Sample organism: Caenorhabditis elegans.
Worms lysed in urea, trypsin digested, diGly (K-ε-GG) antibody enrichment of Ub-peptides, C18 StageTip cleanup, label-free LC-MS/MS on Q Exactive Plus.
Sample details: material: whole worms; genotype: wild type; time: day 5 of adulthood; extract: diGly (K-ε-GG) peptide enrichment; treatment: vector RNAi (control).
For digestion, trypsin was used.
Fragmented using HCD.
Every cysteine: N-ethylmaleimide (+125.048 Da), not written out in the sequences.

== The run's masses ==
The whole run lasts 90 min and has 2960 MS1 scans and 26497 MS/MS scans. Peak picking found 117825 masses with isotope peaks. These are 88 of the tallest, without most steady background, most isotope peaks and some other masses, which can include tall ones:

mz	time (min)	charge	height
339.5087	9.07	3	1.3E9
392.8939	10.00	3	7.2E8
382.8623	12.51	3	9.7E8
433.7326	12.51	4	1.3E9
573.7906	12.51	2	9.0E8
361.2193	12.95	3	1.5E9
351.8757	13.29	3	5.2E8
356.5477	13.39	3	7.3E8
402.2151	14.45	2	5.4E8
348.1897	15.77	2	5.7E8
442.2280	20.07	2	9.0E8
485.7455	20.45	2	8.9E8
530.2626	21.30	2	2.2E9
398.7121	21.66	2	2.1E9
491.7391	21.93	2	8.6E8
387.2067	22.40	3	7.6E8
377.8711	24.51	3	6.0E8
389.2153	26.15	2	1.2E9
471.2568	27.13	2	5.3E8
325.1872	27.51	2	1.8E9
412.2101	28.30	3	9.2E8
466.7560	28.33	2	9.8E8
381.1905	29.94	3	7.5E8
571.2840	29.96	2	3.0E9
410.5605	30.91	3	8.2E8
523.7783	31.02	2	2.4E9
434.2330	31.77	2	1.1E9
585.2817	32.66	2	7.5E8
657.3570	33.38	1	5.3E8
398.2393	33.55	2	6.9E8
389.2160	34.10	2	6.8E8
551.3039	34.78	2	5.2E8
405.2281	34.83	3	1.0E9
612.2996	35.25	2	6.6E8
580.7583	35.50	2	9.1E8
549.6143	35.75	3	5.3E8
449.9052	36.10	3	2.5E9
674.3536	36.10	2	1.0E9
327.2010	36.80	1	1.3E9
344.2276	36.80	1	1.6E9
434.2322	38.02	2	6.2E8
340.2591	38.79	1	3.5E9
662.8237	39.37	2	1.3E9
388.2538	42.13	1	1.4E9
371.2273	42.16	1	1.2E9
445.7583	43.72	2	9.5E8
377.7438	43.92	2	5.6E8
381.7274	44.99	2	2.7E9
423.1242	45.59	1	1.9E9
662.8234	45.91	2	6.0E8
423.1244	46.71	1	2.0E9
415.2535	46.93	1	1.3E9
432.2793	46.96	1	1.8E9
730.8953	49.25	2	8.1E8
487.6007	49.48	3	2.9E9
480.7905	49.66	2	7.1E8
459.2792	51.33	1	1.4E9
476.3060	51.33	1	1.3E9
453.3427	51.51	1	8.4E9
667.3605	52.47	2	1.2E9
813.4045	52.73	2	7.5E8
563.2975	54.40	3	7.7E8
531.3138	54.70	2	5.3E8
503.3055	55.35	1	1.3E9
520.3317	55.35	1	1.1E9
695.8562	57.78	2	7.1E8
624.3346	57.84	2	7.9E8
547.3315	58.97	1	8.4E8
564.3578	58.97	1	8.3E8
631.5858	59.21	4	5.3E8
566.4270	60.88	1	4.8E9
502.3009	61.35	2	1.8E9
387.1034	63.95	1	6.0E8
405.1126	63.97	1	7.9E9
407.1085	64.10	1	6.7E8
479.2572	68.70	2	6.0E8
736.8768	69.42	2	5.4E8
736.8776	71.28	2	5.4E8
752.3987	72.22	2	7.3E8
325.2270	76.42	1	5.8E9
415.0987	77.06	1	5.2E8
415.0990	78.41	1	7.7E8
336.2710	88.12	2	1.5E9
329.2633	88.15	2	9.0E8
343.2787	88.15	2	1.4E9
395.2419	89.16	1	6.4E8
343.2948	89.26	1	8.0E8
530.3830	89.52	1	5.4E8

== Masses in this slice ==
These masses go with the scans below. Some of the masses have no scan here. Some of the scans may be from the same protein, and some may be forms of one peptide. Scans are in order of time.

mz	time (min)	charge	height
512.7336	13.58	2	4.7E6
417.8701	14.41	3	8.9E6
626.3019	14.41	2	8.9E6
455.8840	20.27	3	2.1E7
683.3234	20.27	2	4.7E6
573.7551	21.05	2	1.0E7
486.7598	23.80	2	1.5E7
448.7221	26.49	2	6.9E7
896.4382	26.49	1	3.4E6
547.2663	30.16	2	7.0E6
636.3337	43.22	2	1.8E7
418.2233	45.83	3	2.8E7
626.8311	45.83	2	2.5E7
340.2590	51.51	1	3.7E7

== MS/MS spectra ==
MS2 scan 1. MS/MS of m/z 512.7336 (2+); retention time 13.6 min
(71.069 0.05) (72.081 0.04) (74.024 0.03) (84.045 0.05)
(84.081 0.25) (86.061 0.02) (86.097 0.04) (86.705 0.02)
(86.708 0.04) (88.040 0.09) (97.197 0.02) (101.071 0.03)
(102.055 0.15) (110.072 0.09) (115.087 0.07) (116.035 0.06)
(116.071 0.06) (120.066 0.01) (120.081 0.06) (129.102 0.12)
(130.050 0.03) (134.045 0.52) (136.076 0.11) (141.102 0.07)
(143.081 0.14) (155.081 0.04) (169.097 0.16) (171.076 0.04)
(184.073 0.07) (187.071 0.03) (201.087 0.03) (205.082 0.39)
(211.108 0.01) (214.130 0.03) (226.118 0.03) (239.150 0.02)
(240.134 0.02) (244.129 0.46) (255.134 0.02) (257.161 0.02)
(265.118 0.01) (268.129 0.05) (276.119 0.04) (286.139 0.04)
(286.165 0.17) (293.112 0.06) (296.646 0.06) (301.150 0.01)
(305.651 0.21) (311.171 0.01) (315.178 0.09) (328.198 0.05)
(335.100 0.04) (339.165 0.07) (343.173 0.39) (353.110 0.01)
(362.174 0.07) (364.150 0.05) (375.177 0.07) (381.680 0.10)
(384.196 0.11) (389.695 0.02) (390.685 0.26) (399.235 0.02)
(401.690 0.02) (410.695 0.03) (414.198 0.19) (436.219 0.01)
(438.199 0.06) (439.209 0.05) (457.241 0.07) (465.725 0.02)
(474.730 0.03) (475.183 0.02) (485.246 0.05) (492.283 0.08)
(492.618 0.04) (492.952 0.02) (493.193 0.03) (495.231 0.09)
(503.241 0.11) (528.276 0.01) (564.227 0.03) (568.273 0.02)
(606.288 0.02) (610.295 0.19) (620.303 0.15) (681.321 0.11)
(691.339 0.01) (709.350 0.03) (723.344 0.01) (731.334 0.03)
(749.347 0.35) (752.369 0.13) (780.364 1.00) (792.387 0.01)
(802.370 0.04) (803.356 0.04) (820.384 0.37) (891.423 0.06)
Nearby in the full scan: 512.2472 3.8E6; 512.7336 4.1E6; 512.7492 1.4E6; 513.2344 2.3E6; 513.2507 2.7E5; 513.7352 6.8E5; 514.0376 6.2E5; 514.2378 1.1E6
Fragment matches: 84.045 [imm. E-H2O], 84.081 [imm. K-NH3], 88.040 [imm. D], 101.071 [imm. Q], 102.055 [imm. E], 116.035 [y1-H2O], 134.045 [y1], 136.076 [imm. Y], 187.071 [y2-H2O], 205.082 [y2], 239.150 [b2-H2O], 240.134 [b2-NH3], 257.161 [b2], 276.119 [y3], 311.171 [b3-NH3], 328.198 [b3], 364.150 [int(AEY)], 375.177 [b6^2+], 401.690 [b7-H2O^2+], 410.695 [b7^2+], 457.241 [b4], 493.193 [int(AEYE)], 620.303 [b5], 731.334 [b6-H2O], 749.347 [b6], 792.387 [a7], 802.370 [b7-H2O], 803.356 [b7-NH3], 820.384 [b7], 891.423 [b8]
Candidates, best first: {"KQAEYEAAD": "very high, 99%"}
Protein: Myosin-4 (unc-54, P02566)

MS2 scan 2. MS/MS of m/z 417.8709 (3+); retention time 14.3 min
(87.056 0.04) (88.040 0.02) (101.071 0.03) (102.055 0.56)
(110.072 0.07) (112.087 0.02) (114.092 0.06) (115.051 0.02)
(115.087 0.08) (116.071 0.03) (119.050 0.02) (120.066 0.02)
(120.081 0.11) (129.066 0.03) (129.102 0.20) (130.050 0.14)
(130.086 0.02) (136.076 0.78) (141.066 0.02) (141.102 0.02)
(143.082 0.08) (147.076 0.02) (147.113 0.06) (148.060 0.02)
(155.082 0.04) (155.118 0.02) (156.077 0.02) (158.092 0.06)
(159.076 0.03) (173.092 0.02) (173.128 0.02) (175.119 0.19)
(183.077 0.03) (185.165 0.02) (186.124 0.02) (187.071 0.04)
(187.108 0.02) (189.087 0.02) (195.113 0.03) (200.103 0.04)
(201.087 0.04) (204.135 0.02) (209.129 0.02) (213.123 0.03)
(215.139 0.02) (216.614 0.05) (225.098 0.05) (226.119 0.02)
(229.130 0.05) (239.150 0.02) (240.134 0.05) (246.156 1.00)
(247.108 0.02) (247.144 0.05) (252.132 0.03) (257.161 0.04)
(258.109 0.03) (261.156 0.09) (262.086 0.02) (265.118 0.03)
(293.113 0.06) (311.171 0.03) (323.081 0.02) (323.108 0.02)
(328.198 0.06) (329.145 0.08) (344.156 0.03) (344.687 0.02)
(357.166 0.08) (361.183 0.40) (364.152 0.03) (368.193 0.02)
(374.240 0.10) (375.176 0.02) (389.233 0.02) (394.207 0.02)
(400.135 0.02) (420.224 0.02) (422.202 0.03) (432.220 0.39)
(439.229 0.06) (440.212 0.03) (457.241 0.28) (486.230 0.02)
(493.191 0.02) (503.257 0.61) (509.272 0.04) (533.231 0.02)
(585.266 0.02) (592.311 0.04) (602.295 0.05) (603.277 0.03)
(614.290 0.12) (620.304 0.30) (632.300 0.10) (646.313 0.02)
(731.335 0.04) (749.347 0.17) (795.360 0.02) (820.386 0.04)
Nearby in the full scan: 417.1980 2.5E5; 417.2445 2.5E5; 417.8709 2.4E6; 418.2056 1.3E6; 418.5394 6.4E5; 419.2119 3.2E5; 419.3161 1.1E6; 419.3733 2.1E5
Against scan 1, this peptide measures about 227.14 Da heavier. Shared peaks include that scan's b2, b3, b4, b5, b6, b6^2+ and b7. Moved by the same mass: that scan's y1 to 361.183 (y3 here), y2 to 432.220 (y4 here), y3 to 503.257 (y5 here).
Fragment matches: 88.040 [imm. D], 101.071 [imm. Q], 102.055 [imm. E], 112.087 [imm. R-NH3], 115.087 [int(AA-CO)], 120.081 [b2-H2O^2+], 136.076 [imm. Y], 143.082 [int(AA)], 158.092 [y1-NH3], 159.076 [int(AD-CO)], 173.092 [int(AE-CO)], 175.119 [y1], 183.077 [int(AE-H2O)], 187.071 [int(AD)], 200.103 [int(QA)], 201.087 [int(AE)], 216.614 [y4^2+], 229.130 [y2-NH3], 239.150 [b2-H2O], 240.134 [b2-NH3], 246.156 [y2], 252.132 [y5^2+], 257.161 [b2], 258.109 [int(AAD)], 265.118 [int(EY-CO)], 293.113 [int(EY)], 311.171 [b3-NH3], 328.198 [b3], 329.145 [int(QAE)], 344.156 [y3-NH3], 361.183 [y3], 364.152 [int(AEY)], 375.176 [b6^2+], 432.220 [y4], 439.229 [b4-H2O], 440.212 [b4-NH3], 457.241 [b4], 486.230 [y5-NH3], 493.191 [int(AEYE)], 503.257 [y5], 592.311 [a5], 602.295 [b5-H2O], 603.277 [b5-NH3], 614.290 [y6-H2O], 620.304 [b5], 632.300 [y6], 731.335 [b6-H2O], 749.347 [b6], 795.360 [y7], 820.386 [b7]
Candidates, best first: {"KQAEYEAADAR": "very high, 99%"}
Protein: Myosin-4 (unc-54, P02566)

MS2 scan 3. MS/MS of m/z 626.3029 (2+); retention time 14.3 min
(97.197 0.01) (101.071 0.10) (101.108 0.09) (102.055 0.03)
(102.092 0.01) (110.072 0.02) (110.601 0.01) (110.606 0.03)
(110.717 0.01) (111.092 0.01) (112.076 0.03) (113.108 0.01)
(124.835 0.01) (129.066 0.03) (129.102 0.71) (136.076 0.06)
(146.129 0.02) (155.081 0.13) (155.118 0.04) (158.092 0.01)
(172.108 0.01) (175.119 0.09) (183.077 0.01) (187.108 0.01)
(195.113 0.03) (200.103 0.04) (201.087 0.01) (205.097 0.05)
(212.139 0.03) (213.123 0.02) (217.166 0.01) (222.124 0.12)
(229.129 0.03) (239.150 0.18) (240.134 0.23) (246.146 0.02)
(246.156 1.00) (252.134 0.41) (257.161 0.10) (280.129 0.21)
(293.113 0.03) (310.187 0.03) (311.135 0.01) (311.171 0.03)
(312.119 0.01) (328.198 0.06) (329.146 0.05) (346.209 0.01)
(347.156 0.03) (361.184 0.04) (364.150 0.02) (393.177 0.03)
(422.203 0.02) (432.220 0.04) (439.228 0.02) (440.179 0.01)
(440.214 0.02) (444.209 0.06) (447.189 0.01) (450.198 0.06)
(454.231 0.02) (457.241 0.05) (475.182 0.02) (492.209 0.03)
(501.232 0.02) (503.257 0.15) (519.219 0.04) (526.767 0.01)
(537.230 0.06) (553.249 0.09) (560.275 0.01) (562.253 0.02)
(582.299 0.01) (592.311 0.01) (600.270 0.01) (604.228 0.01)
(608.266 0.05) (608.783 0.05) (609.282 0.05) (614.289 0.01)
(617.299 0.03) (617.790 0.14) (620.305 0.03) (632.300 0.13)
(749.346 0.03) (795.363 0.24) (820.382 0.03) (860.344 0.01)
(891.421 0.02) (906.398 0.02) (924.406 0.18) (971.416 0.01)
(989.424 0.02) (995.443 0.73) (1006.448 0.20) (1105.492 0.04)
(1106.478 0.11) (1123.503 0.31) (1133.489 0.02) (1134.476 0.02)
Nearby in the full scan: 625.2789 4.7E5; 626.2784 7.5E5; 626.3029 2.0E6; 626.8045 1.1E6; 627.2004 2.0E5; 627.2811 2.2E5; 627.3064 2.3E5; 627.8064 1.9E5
The same neutral mass as scan 2, at another charge and at about the same time. Recurring here: that scan's y1, y2, y3, y4, y5, y5^2+, y6 and y7.
Fragment matches: 101.071 [imm. Q], 101.108 [a1], 102.055 [imm. E], 136.076 [imm. Y], 158.092 [y1-NH3], 172.108 [int(QA-CO)], 175.119 [y1], 183.077 [int(AE-H2O)], 200.103 [int(QA)], 201.087 [int(AE)], 229.129 [y2-NH3], 239.150 [b2-H2O], 240.134 [b2-NH3], 246.156 [y2], 252.134 [y5^2+], 257.161 [b2], 293.113 [int(EY)], 310.187 [b3-H2O], 311.135 [int(QAE-H2O)], 311.171 [b3-NH3], 328.198 [b3], 329.146 [int(QAE)], 361.184 [y3], 364.150 [int(AEY)], 432.220 [y4], 439.228 [b4-H2O], 440.214 [b4-NH3], 457.241 [b4], 492.209 [int(QAEY)], 503.257 [y5], 553.249 [y10-H2O^2+], 562.253 [y10^2+], 592.311 [a5], 614.289 [y6-H2O], 617.299 [precursor-H2O^2+], 617.790 [precursor-NH3^2+], 620.305 [b5], 632.300 [y6], 749.346 [b6], 795.363 [y7], 820.382 [b7], 891.421 [b8], 906.398 [y8-H2O], 924.406 [y8], 989.424 [b9-NH3], 995.443 [y9], 1006.448 [b9], 1105.492 [y10-H2O], 1106.478 [y10-NH3], 1123.503 [y10]
Candidates, best first: {"KQAEYEAADAR": "very high, 99%"}
Protein: Myosin-4 (unc-54, P02566)

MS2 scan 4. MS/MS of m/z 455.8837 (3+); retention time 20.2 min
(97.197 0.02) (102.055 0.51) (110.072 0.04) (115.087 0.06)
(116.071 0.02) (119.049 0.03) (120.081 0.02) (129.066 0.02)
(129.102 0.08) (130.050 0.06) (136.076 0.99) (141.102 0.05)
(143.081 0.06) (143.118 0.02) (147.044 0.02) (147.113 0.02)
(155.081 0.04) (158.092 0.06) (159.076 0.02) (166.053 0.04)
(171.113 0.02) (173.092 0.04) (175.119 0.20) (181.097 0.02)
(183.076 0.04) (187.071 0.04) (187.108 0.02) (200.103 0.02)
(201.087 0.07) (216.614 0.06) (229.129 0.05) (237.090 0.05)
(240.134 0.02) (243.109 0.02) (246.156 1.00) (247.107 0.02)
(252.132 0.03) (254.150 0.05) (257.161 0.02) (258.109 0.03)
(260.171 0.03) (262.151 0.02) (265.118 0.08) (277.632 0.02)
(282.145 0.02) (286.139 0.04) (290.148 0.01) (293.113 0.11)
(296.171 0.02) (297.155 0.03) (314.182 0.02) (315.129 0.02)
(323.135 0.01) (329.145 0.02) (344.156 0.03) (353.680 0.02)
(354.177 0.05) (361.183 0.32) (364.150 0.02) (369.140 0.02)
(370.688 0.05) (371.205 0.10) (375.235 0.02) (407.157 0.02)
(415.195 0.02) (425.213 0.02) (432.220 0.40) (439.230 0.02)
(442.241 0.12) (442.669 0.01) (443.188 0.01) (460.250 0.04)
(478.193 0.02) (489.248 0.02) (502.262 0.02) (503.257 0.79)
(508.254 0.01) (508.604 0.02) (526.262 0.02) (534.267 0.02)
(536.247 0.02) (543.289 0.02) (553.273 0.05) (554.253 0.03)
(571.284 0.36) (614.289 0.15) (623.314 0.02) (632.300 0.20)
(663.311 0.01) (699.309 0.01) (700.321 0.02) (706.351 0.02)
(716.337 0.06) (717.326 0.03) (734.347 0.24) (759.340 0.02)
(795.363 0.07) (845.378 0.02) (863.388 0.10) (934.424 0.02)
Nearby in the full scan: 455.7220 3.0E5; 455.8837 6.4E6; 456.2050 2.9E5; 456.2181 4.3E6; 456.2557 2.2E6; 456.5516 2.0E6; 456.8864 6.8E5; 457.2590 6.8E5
Compared with scan 3, this peptide measures about 114.04 Da heavier. Shared peaks include scan 3's y1, y2, y3, y4, y5, y5^2+, y6 and y7. Moved by the same mass: that scan's b2 to 371.205, b3 to 442.241, b4 to 571.284, b5 to 734.347, b6 to 863.388.
Fragment matches: 102.055 [imm. E], 115.087 [int(AA-CO)], 136.076 [imm. Y], 143.081 [int(AA)], 158.092 [y1-NH3], 159.076 [int(AD-CO)], 173.092 [int(AE-CO)], 175.119 [y1], 181.097 [y3^2+], 183.076 [int(AE-H2O)], 187.071 [int(AD)], 200.103 [int(QA)], 201.087 [int(AE)], 216.614 [y4^2+], 229.129 [y2-NH3], 246.156 [y2], 252.132 [y5^2+], 258.109 [int(AAD)], 265.118 [int(EY-CO)], 277.632 [b4-NH3^2+], 293.113 [int(EY)], 329.145 [int(QAE)], 344.156 [y3-NH3], 354.177 [b2-NH3], 361.183 [y3], 364.150 [int(AEY)], 371.205 [b2], 415.195 [y4-NH3], 425.213 [b3-NH3], 432.220 [y4], 442.241 [b3], 503.257 [y5], 543.289 [a4], 553.273 [b4-H2O], 554.253 [b4-NH3], 571.284 [b4], 614.289 [y6-H2O], 632.300 [y6], 706.351 [a5], 716.337 [b5-H2O], 717.326 [b5-NH3], 734.347 [b5], 795.363 [y7], 845.378 [b6-H2O], 863.388 [b6], 934.424 [b7]
Candidates, best first: {"K(+114.04)QAEYEAADAR": "very high, 99%"}
Protein: Myosin-4 (unc-54, P02566)

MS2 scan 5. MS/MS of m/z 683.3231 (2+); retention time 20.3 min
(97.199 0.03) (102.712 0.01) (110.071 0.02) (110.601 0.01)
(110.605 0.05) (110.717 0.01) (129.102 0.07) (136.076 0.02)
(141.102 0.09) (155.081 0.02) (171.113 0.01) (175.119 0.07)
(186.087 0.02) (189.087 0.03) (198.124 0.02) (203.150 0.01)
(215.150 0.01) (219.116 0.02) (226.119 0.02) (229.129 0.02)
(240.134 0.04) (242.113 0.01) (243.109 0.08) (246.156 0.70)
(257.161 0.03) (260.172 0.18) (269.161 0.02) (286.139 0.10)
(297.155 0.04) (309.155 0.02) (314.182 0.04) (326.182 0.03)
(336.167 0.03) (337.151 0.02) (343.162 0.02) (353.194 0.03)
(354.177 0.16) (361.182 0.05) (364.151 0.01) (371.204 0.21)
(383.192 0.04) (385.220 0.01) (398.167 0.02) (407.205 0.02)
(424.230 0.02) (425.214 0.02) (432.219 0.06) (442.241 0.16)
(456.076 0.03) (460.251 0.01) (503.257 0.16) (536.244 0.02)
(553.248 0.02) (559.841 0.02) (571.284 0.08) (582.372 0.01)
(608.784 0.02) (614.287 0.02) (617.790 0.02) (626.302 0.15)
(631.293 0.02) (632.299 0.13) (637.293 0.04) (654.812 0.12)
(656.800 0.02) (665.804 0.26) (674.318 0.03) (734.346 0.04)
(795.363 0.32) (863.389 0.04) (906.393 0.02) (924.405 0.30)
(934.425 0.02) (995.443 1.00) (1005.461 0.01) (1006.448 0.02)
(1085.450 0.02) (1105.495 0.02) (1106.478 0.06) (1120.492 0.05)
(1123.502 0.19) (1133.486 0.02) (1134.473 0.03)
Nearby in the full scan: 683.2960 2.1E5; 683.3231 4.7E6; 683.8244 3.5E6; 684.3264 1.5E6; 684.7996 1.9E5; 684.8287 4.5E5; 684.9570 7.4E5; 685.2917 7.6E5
The same neutral mass as scan 4, at another charge and at about the same time. The peaks in common include scan 4's b7, y1, y2, y3, y4, y5, y6 and y7.
Fragment matches: 136.076 [imm. Y], 175.119 [y1], 215.150 [a1], 229.129 [y2-NH3], 246.156 [y2], 353.194 [b2-H2O], 354.177 [b2-NH3], 361.182 [y3], 364.151 [int(AEY)], 371.204 [b2], 424.230 [b3-H2O], 425.214 [b3-NH3], 432.219 [y4], 442.241 [b3], 503.257 [y5], 553.248 [y10-H2O^2+], 571.284 [b4], 614.287 [y6-H2O], 632.299 [y6], 674.318 [precursor-H2O^2+], 734.346 [b5], 795.363 [y7], 863.389 [b6], 906.393 [y8-H2O], 924.405 [y8], 934.425 [b7], 995.443 [y9], 1005.461 [b8], 1105.495 [y10-H2O], 1106.478 [y10-NH3], 1120.492 [b9], 1123.502 [y10]
Candidates, best first: {"K(+114.04)QAEYEAADAR": "very high, 99%"}
Protein: Myosin-4 (unc-54, P02566)

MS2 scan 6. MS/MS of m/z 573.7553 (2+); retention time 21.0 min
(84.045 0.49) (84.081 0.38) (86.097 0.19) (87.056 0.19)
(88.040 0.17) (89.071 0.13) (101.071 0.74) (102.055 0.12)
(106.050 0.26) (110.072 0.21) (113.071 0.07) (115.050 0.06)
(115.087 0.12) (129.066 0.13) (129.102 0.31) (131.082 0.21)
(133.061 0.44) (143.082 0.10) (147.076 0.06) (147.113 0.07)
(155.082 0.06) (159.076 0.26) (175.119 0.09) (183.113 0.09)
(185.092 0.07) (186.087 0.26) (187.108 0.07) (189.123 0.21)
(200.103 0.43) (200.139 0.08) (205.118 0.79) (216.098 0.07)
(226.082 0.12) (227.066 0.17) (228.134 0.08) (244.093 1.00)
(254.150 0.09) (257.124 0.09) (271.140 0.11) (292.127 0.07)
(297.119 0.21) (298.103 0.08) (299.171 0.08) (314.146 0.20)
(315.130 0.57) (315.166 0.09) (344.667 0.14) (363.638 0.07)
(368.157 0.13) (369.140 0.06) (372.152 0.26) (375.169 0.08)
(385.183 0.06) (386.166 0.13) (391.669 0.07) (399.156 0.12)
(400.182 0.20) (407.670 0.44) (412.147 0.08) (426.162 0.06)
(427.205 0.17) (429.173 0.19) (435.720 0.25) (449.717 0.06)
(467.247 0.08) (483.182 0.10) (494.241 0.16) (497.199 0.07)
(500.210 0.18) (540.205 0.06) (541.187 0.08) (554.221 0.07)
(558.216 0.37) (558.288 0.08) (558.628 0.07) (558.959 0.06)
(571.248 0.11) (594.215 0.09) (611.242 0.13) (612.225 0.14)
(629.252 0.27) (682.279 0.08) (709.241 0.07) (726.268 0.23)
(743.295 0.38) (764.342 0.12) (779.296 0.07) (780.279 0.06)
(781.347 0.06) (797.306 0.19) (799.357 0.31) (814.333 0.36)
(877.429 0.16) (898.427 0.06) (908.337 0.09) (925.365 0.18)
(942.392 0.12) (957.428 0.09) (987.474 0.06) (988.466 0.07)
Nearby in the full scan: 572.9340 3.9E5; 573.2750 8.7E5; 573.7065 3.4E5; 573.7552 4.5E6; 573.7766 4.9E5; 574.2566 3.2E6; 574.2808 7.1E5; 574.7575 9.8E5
Fragment matches: 84.045 [imm. E-H2O], 87.056 [imm. N], 88.040 [a1], 101.071 [imm. Q], 102.055 [imm. E], 106.050 [y1], 187.108 [y2-H2O], 205.118 [y2], 216.098 [a2], 226.082 [b2-H2O], 227.066 [b2-NH3], 244.093 [b2], 257.124 [int(ANA)], 297.119 [b3-H2O], 298.103 [b3-NH3], 299.171 [int(AQV)], 314.146 [int(QAN)], 315.130 [b3], 315.166 [y3-H2O], 385.183 [int(ANAQ)], 386.166 [int(ANEA)], 412.147 [b4-NH3], 429.173 [b4], 540.205 [b5-H2O], 541.187 [b5-NH3], 558.216 [b5], 611.242 [b6-H2O], 612.225 [b6-NH3], 629.252 [b6], 726.268 [b7-NH3], 743.295 [b7], 797.306 [b8-NH3], 814.333 [b8], 925.365 [b9-NH3], 942.392 [b9]
Candidates, best first: {"DQANEANAQVS": "very high, 99%"}
Protein: Myosin-4 (unc-54, P02566)

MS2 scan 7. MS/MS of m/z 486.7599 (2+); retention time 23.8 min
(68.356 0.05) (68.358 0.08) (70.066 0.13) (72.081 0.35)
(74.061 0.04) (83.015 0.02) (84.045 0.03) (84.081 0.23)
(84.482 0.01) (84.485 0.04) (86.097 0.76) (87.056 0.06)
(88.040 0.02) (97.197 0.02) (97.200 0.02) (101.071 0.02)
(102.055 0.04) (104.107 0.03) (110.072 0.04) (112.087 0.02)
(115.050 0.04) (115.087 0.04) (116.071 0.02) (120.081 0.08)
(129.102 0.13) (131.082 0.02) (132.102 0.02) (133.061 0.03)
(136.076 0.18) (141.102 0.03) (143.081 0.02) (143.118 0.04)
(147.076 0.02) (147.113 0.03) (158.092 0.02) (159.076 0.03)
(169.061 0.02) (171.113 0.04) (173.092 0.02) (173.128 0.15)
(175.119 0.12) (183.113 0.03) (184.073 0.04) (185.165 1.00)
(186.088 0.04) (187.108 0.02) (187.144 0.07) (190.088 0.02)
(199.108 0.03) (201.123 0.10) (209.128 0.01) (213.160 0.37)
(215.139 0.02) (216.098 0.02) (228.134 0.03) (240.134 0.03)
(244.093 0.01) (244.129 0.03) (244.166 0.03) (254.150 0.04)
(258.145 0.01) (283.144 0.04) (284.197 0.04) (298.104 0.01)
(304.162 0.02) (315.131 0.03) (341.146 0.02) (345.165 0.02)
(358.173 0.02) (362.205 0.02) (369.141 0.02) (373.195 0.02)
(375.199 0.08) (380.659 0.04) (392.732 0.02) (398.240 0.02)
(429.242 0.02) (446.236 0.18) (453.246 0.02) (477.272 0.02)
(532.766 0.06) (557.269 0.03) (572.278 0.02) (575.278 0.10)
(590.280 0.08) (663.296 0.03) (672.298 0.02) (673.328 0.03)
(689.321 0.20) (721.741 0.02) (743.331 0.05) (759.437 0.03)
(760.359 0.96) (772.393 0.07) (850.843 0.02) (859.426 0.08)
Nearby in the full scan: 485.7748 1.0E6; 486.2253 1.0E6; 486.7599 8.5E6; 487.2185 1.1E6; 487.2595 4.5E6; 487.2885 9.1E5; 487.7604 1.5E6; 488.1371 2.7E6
Fragment matches: 72.081 [imm. V], 84.045 [imm. E-H2O], 86.097 [imm. L/I], 87.056 [imm. N], 102.055 [imm. E], 112.087 [imm. R-NH3], 115.087 [int(AA-CO)], 143.081 [int(AA)], 143.118 [int(VA-CO)], 158.092 [y1-NH3], 171.113 [int(VA)], 175.119 [y1], 185.165 [a2], 186.088 [int(AN)], 213.160 [b2], 216.098 [int(NE-CO)], 244.093 [int(NE)], 284.197 [b3], 304.162 [y2], 315.131 [int(ANE)], 345.165 [y6^2+], 358.173 [y3-NH3], 375.199 [y3], 398.240 [b4], 446.236 [y4], 557.269 [y5-H2O], 575.278 [y5], 672.298 [y6-NH3], 689.321 [y6], 743.331 [y7-NH3], 760.359 [y7], 859.426 [y8]
Candidates, best first: {"LVANEAAER": "very high, 99%"}
Protein: Myosin-4 (unc-54, P02566)

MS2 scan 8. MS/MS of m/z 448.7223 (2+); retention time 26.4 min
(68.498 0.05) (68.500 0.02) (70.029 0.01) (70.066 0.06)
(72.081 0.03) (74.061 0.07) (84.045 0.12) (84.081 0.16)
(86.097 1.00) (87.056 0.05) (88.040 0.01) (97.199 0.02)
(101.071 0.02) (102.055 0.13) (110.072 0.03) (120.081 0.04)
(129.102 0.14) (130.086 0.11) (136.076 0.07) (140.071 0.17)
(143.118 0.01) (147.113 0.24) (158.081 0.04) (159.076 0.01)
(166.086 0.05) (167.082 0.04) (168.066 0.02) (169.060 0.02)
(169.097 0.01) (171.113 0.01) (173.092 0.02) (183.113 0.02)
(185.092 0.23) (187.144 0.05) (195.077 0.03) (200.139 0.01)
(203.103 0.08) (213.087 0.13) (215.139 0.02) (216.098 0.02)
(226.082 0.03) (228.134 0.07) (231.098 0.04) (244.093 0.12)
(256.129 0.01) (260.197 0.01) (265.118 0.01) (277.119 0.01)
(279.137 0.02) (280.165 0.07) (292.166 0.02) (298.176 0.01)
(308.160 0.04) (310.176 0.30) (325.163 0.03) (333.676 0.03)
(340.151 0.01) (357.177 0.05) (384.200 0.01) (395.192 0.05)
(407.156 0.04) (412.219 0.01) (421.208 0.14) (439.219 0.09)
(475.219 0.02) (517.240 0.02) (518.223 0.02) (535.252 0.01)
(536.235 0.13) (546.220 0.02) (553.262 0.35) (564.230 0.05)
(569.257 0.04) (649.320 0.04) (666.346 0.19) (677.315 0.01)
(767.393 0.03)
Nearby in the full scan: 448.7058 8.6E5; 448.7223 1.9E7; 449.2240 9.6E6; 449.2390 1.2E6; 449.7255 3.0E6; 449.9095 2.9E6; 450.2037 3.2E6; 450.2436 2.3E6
Fragment matches: 74.061 [imm. T], 84.045 [imm. E-H2O], 84.081 [imm. K-NH3], 86.097 [imm. L/I], 87.056 [imm. N], 102.055 [a1], 129.102 [y1-H2O], 130.086 [y1-NH3], 136.076 [imm. Y], 147.113 [y1], 187.144 [int(TL-CO)], 200.139 [int(LN-CO)], 203.103 [a2], 213.087 [b2-H2O], 215.139 [int(TL)], 216.098 [int(NE-CO)], 226.082 [int(NE-H2O)], 228.134 [int(LN)], 231.098 [b2], 244.093 [int(NE)], 292.166 [y2-H2O], 310.176 [y2], 325.163 [y5-NH3^2+], 333.676 [y5^2+], 357.177 [int(LNE)], 384.200 [y6^2+], 407.156 [int(NEY)], 421.208 [y3-H2O], 439.219 [y3], 535.252 [y4-H2O], 536.235 [y4-NH3], 553.262 [y4], 569.257 [b5-H2O], 649.320 [y5-NH3], 666.346 [y5], 767.393 [y6]
Candidates, best first: {"ETLNEYK": "very high, 99%"}
Protein: Myosin-4 (unc-54, P02566)

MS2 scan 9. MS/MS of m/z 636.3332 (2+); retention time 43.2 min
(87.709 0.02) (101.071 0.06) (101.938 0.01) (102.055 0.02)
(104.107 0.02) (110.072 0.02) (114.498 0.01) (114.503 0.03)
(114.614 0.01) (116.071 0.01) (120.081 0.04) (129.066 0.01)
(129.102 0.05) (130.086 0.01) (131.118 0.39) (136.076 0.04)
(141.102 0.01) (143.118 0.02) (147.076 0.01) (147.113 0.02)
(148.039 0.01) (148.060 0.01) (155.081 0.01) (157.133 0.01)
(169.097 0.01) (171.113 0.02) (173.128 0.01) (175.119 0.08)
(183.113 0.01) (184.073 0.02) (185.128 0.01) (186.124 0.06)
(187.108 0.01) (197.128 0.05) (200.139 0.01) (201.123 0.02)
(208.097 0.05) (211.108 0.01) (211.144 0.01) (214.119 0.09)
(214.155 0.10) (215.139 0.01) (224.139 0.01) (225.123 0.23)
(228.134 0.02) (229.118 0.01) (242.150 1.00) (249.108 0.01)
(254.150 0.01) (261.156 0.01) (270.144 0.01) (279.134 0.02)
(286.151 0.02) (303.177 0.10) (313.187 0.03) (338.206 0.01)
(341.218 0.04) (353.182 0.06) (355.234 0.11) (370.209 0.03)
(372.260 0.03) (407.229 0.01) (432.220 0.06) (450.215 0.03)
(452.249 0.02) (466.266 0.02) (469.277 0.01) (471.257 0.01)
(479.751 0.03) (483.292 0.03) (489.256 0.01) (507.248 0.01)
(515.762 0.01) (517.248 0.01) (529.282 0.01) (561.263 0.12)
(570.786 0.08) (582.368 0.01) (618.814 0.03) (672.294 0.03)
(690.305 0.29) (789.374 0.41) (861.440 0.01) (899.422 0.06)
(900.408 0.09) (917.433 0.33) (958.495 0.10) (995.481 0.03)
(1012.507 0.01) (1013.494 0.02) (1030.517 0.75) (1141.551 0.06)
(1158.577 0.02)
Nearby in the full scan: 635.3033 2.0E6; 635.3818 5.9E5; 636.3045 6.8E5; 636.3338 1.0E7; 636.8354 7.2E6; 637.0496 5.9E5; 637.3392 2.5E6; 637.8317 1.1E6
Fragment matches: 101.071 [imm. Q], 102.055 [imm. E], 175.119 [y1], 200.139 [int(QV-CO)], 201.123 [int(VE-CO)], 211.108 [int(VE-H2O)], 214.155 [a2], 224.139 [b2-H2O], 225.123 [b2-NH3], 228.134 [int(QV)], 229.118 [int(VE)], 242.150 [b2], 286.151 [y2-NH3], 303.177 [y2], 338.206 [b3-NH3], 341.218 [int(LQV)], 355.234 [b3], 370.209 [int(QLQ)], 432.220 [y3], 450.215 [y7-H2O^2+], 466.266 [b4-NH3], 469.277 [int(QLQV)], 483.292 [b4], 507.248 [y8-NH3^2+], 515.762 [y8^2+], 561.263 [y4], 570.786 [y9-H2O^2+], 672.294 [y5-H2O], 690.305 [y5], 789.374 [y6], 899.422 [y7-H2O], 900.408 [y7-NH3], 917.433 [y7], 1012.507 [y8-H2O], 1013.494 [y8-NH3], 1030.517 [y8], 1141.551 [y9-NH3], 1158.577 [y9]
Candidates, best first: {"LQLQVEEEQR": "very high, 99%"}
Protein: Myosin-4 (unc-54, P02566)

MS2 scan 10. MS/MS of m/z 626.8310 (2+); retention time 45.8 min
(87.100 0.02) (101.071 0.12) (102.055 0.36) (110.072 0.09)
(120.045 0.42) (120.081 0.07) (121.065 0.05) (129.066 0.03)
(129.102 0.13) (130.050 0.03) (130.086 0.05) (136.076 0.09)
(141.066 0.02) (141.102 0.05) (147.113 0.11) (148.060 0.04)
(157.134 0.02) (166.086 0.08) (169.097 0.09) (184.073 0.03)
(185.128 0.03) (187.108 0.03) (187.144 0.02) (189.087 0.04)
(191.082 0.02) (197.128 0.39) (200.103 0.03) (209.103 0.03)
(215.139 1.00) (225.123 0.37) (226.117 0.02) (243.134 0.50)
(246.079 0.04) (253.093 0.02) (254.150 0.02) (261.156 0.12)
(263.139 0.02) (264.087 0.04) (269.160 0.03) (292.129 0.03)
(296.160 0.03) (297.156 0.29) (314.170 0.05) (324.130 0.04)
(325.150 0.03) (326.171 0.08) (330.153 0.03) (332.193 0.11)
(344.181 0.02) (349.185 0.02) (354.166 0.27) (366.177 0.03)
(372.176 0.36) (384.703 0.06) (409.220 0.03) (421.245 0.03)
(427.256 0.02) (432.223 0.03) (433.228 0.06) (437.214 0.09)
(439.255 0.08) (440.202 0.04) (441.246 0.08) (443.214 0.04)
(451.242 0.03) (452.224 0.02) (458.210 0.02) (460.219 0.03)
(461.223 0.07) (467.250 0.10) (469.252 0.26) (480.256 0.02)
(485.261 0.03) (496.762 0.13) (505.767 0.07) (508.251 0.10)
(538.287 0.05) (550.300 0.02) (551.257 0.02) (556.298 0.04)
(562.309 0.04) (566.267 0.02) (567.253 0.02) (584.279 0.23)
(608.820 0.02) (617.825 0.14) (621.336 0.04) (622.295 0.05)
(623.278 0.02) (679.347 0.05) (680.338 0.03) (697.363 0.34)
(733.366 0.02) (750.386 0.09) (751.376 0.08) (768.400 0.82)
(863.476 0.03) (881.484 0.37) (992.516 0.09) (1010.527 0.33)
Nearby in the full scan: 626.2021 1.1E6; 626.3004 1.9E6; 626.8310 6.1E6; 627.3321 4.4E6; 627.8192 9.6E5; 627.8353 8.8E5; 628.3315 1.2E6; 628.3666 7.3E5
Fragment matches: 102.055 [a1], 110.072 [imm. H], 129.102 [y1-H2O], 130.086 [y1-NH3], 147.113 [y1], 157.134 [int(IA-CO)], 185.128 [int(IA)], 209.103 [int(HA)], 215.139 [a2], 225.123 [b2-H2O], 243.134 [b2], 253.093 [int(DH)], 261.156 [y2], 296.160 [int(EIA-H2O)], 314.170 [int(EIA)], 324.130 [int(DHA)], 332.193 [y3], 344.181 [a3], 349.185 [y6^2+], 354.166 [b3-H2O], 366.177 [int(LDH)], 372.176 [b3], 384.703 [y7^2+], 427.256 [int(LEIA)], 437.214 [int(ALDH)], 441.246 [y8^2+], 451.242 [y4-H2O], 452.224 [y4-NH3], 467.250 [b4-H2O], 469.252 [y4], 485.261 [b4], 505.767 [y9^2+], 538.287 [b5-H2O], 556.298 [b5], 562.309 [y10^2+], 566.267 [y5-H2O], 567.253 [y5-NH3], 584.279 [y5], 617.825 [precursor-H2O^2+], 679.347 [y6-H2O], 680.338 [y6-NH3], 697.363 [y6], 750.386 [y7-H2O], 751.376 [y7-NH3], 768.400 [y7], 863.476 [y8-H2O], 881.484 [y8], 1010.527 [y9]
Candidates, best first: {"ELEIALDHANK": "very high, 99%"}
Protein: Myosin-4 (unc-54, P02566) (or a close relative)

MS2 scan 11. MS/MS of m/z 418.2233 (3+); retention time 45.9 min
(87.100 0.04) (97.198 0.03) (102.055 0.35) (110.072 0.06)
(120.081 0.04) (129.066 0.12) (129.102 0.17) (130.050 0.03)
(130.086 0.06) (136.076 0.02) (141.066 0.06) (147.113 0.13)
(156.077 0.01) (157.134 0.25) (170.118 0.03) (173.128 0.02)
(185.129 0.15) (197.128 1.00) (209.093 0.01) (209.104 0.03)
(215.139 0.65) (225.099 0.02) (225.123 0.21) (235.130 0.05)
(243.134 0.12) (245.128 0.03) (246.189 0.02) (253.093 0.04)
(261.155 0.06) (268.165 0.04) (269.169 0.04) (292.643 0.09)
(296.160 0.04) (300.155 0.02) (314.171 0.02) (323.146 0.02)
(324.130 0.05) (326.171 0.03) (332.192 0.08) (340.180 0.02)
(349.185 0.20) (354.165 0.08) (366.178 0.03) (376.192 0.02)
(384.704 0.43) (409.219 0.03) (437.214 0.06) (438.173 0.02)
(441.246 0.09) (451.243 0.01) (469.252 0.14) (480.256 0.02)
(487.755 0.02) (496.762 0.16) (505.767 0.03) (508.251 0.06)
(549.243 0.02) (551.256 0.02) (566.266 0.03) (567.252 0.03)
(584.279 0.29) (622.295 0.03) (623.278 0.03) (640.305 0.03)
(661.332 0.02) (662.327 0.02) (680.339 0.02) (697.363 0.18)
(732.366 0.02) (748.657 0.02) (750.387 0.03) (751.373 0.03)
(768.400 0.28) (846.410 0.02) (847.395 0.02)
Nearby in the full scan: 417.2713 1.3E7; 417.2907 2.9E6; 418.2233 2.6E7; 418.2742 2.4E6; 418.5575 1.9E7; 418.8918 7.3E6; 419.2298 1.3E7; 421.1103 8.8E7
The same neutral mass as scan 10, at another charge and at about the same time. The peaks in common include scan 10's y4, y5, y6, y6^2+, y7, y7^2+, y8^2+ and y9^2+.
Fragment matches: 102.055 [a1], 110.072 [imm. H], 129.102 [y1-H2O], 130.086 [y1-NH3], 147.113 [y1], 157.134 [int(IA-CO)], 185.129 [int(IA)], 209.104 [int(HA)], 215.139 [a2], 225.099 [int(DH-CO)], 225.123 [b2-H2O], 235.130 [y4^2+], 243.134 [b2], 253.093 [int(DH)], 261.155 [y2], 292.643 [y5^2+], 296.160 [int(EIA-H2O)], 300.155 [int(ALD)], 314.171 [int(EIA)], 323.146 [int(HAN)], 324.130 [int(DHA)], 332.192 [y3], 340.180 [y6-H2O^2+], 349.185 [y6^2+], 354.165 [b3-H2O], 366.178 [int(LDH)], 376.192 [y7-NH3^2+], 384.704 [y7^2+], 437.214 [int(ALDH)], 438.173 [int(DHAN)], 441.246 [y8^2+], 451.243 [y4-H2O], 469.252 [y4], 487.755 [b9-H2O^2+], 505.767 [y9^2+], 566.266 [y5-H2O], 567.252 [y5-NH3], 584.279 [y5], 680.339 [y6-NH3], 697.363 [y6], 750.387 [y7-H2O], 751.373 [y7-NH3], 768.400 [y7]
Candidates, best first: {"ELEIALDHANK": "very high, 99%"}
Protein: Myosin-4 (unc-54, P02566) (or a close relative)

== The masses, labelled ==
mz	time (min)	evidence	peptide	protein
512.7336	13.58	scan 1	KQAEYEAAD	unc-54
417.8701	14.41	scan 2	KQAEYEAADAR	unc-54
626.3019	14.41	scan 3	KQAEYEAADAR	unc-54
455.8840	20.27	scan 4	K(+114.04)QAEYEAADAR	unc-54
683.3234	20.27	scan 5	K(+114.04)QAEYEAADAR	unc-54
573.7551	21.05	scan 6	DQANEANAQVS	unc-54
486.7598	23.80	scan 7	LVANEAAER	unc-54
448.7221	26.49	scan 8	ETLNEYK	unc-54
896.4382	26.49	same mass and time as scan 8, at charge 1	ETLNEYK	unc-54
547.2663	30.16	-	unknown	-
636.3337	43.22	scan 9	LQLQVEEEQR	unc-54
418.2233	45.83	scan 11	ELEIALDHANK	unc-54 (or a close relative)
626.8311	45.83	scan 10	ELEIALDHANK	unc-54 (or a close relative)
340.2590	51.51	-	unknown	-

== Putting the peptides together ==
- Scans 1, 2, 3, 4, 5, 6, 7, 8, 9, 10 and 11: 7 peptides of Myosin-4 (unc-54, P02566). These scans cover residues 1633-1643, 1662-1671, 1698-1706, 1709-1730 and 1752-1758 of its 1963 residues. 1 of the peptides could also come from a close relative.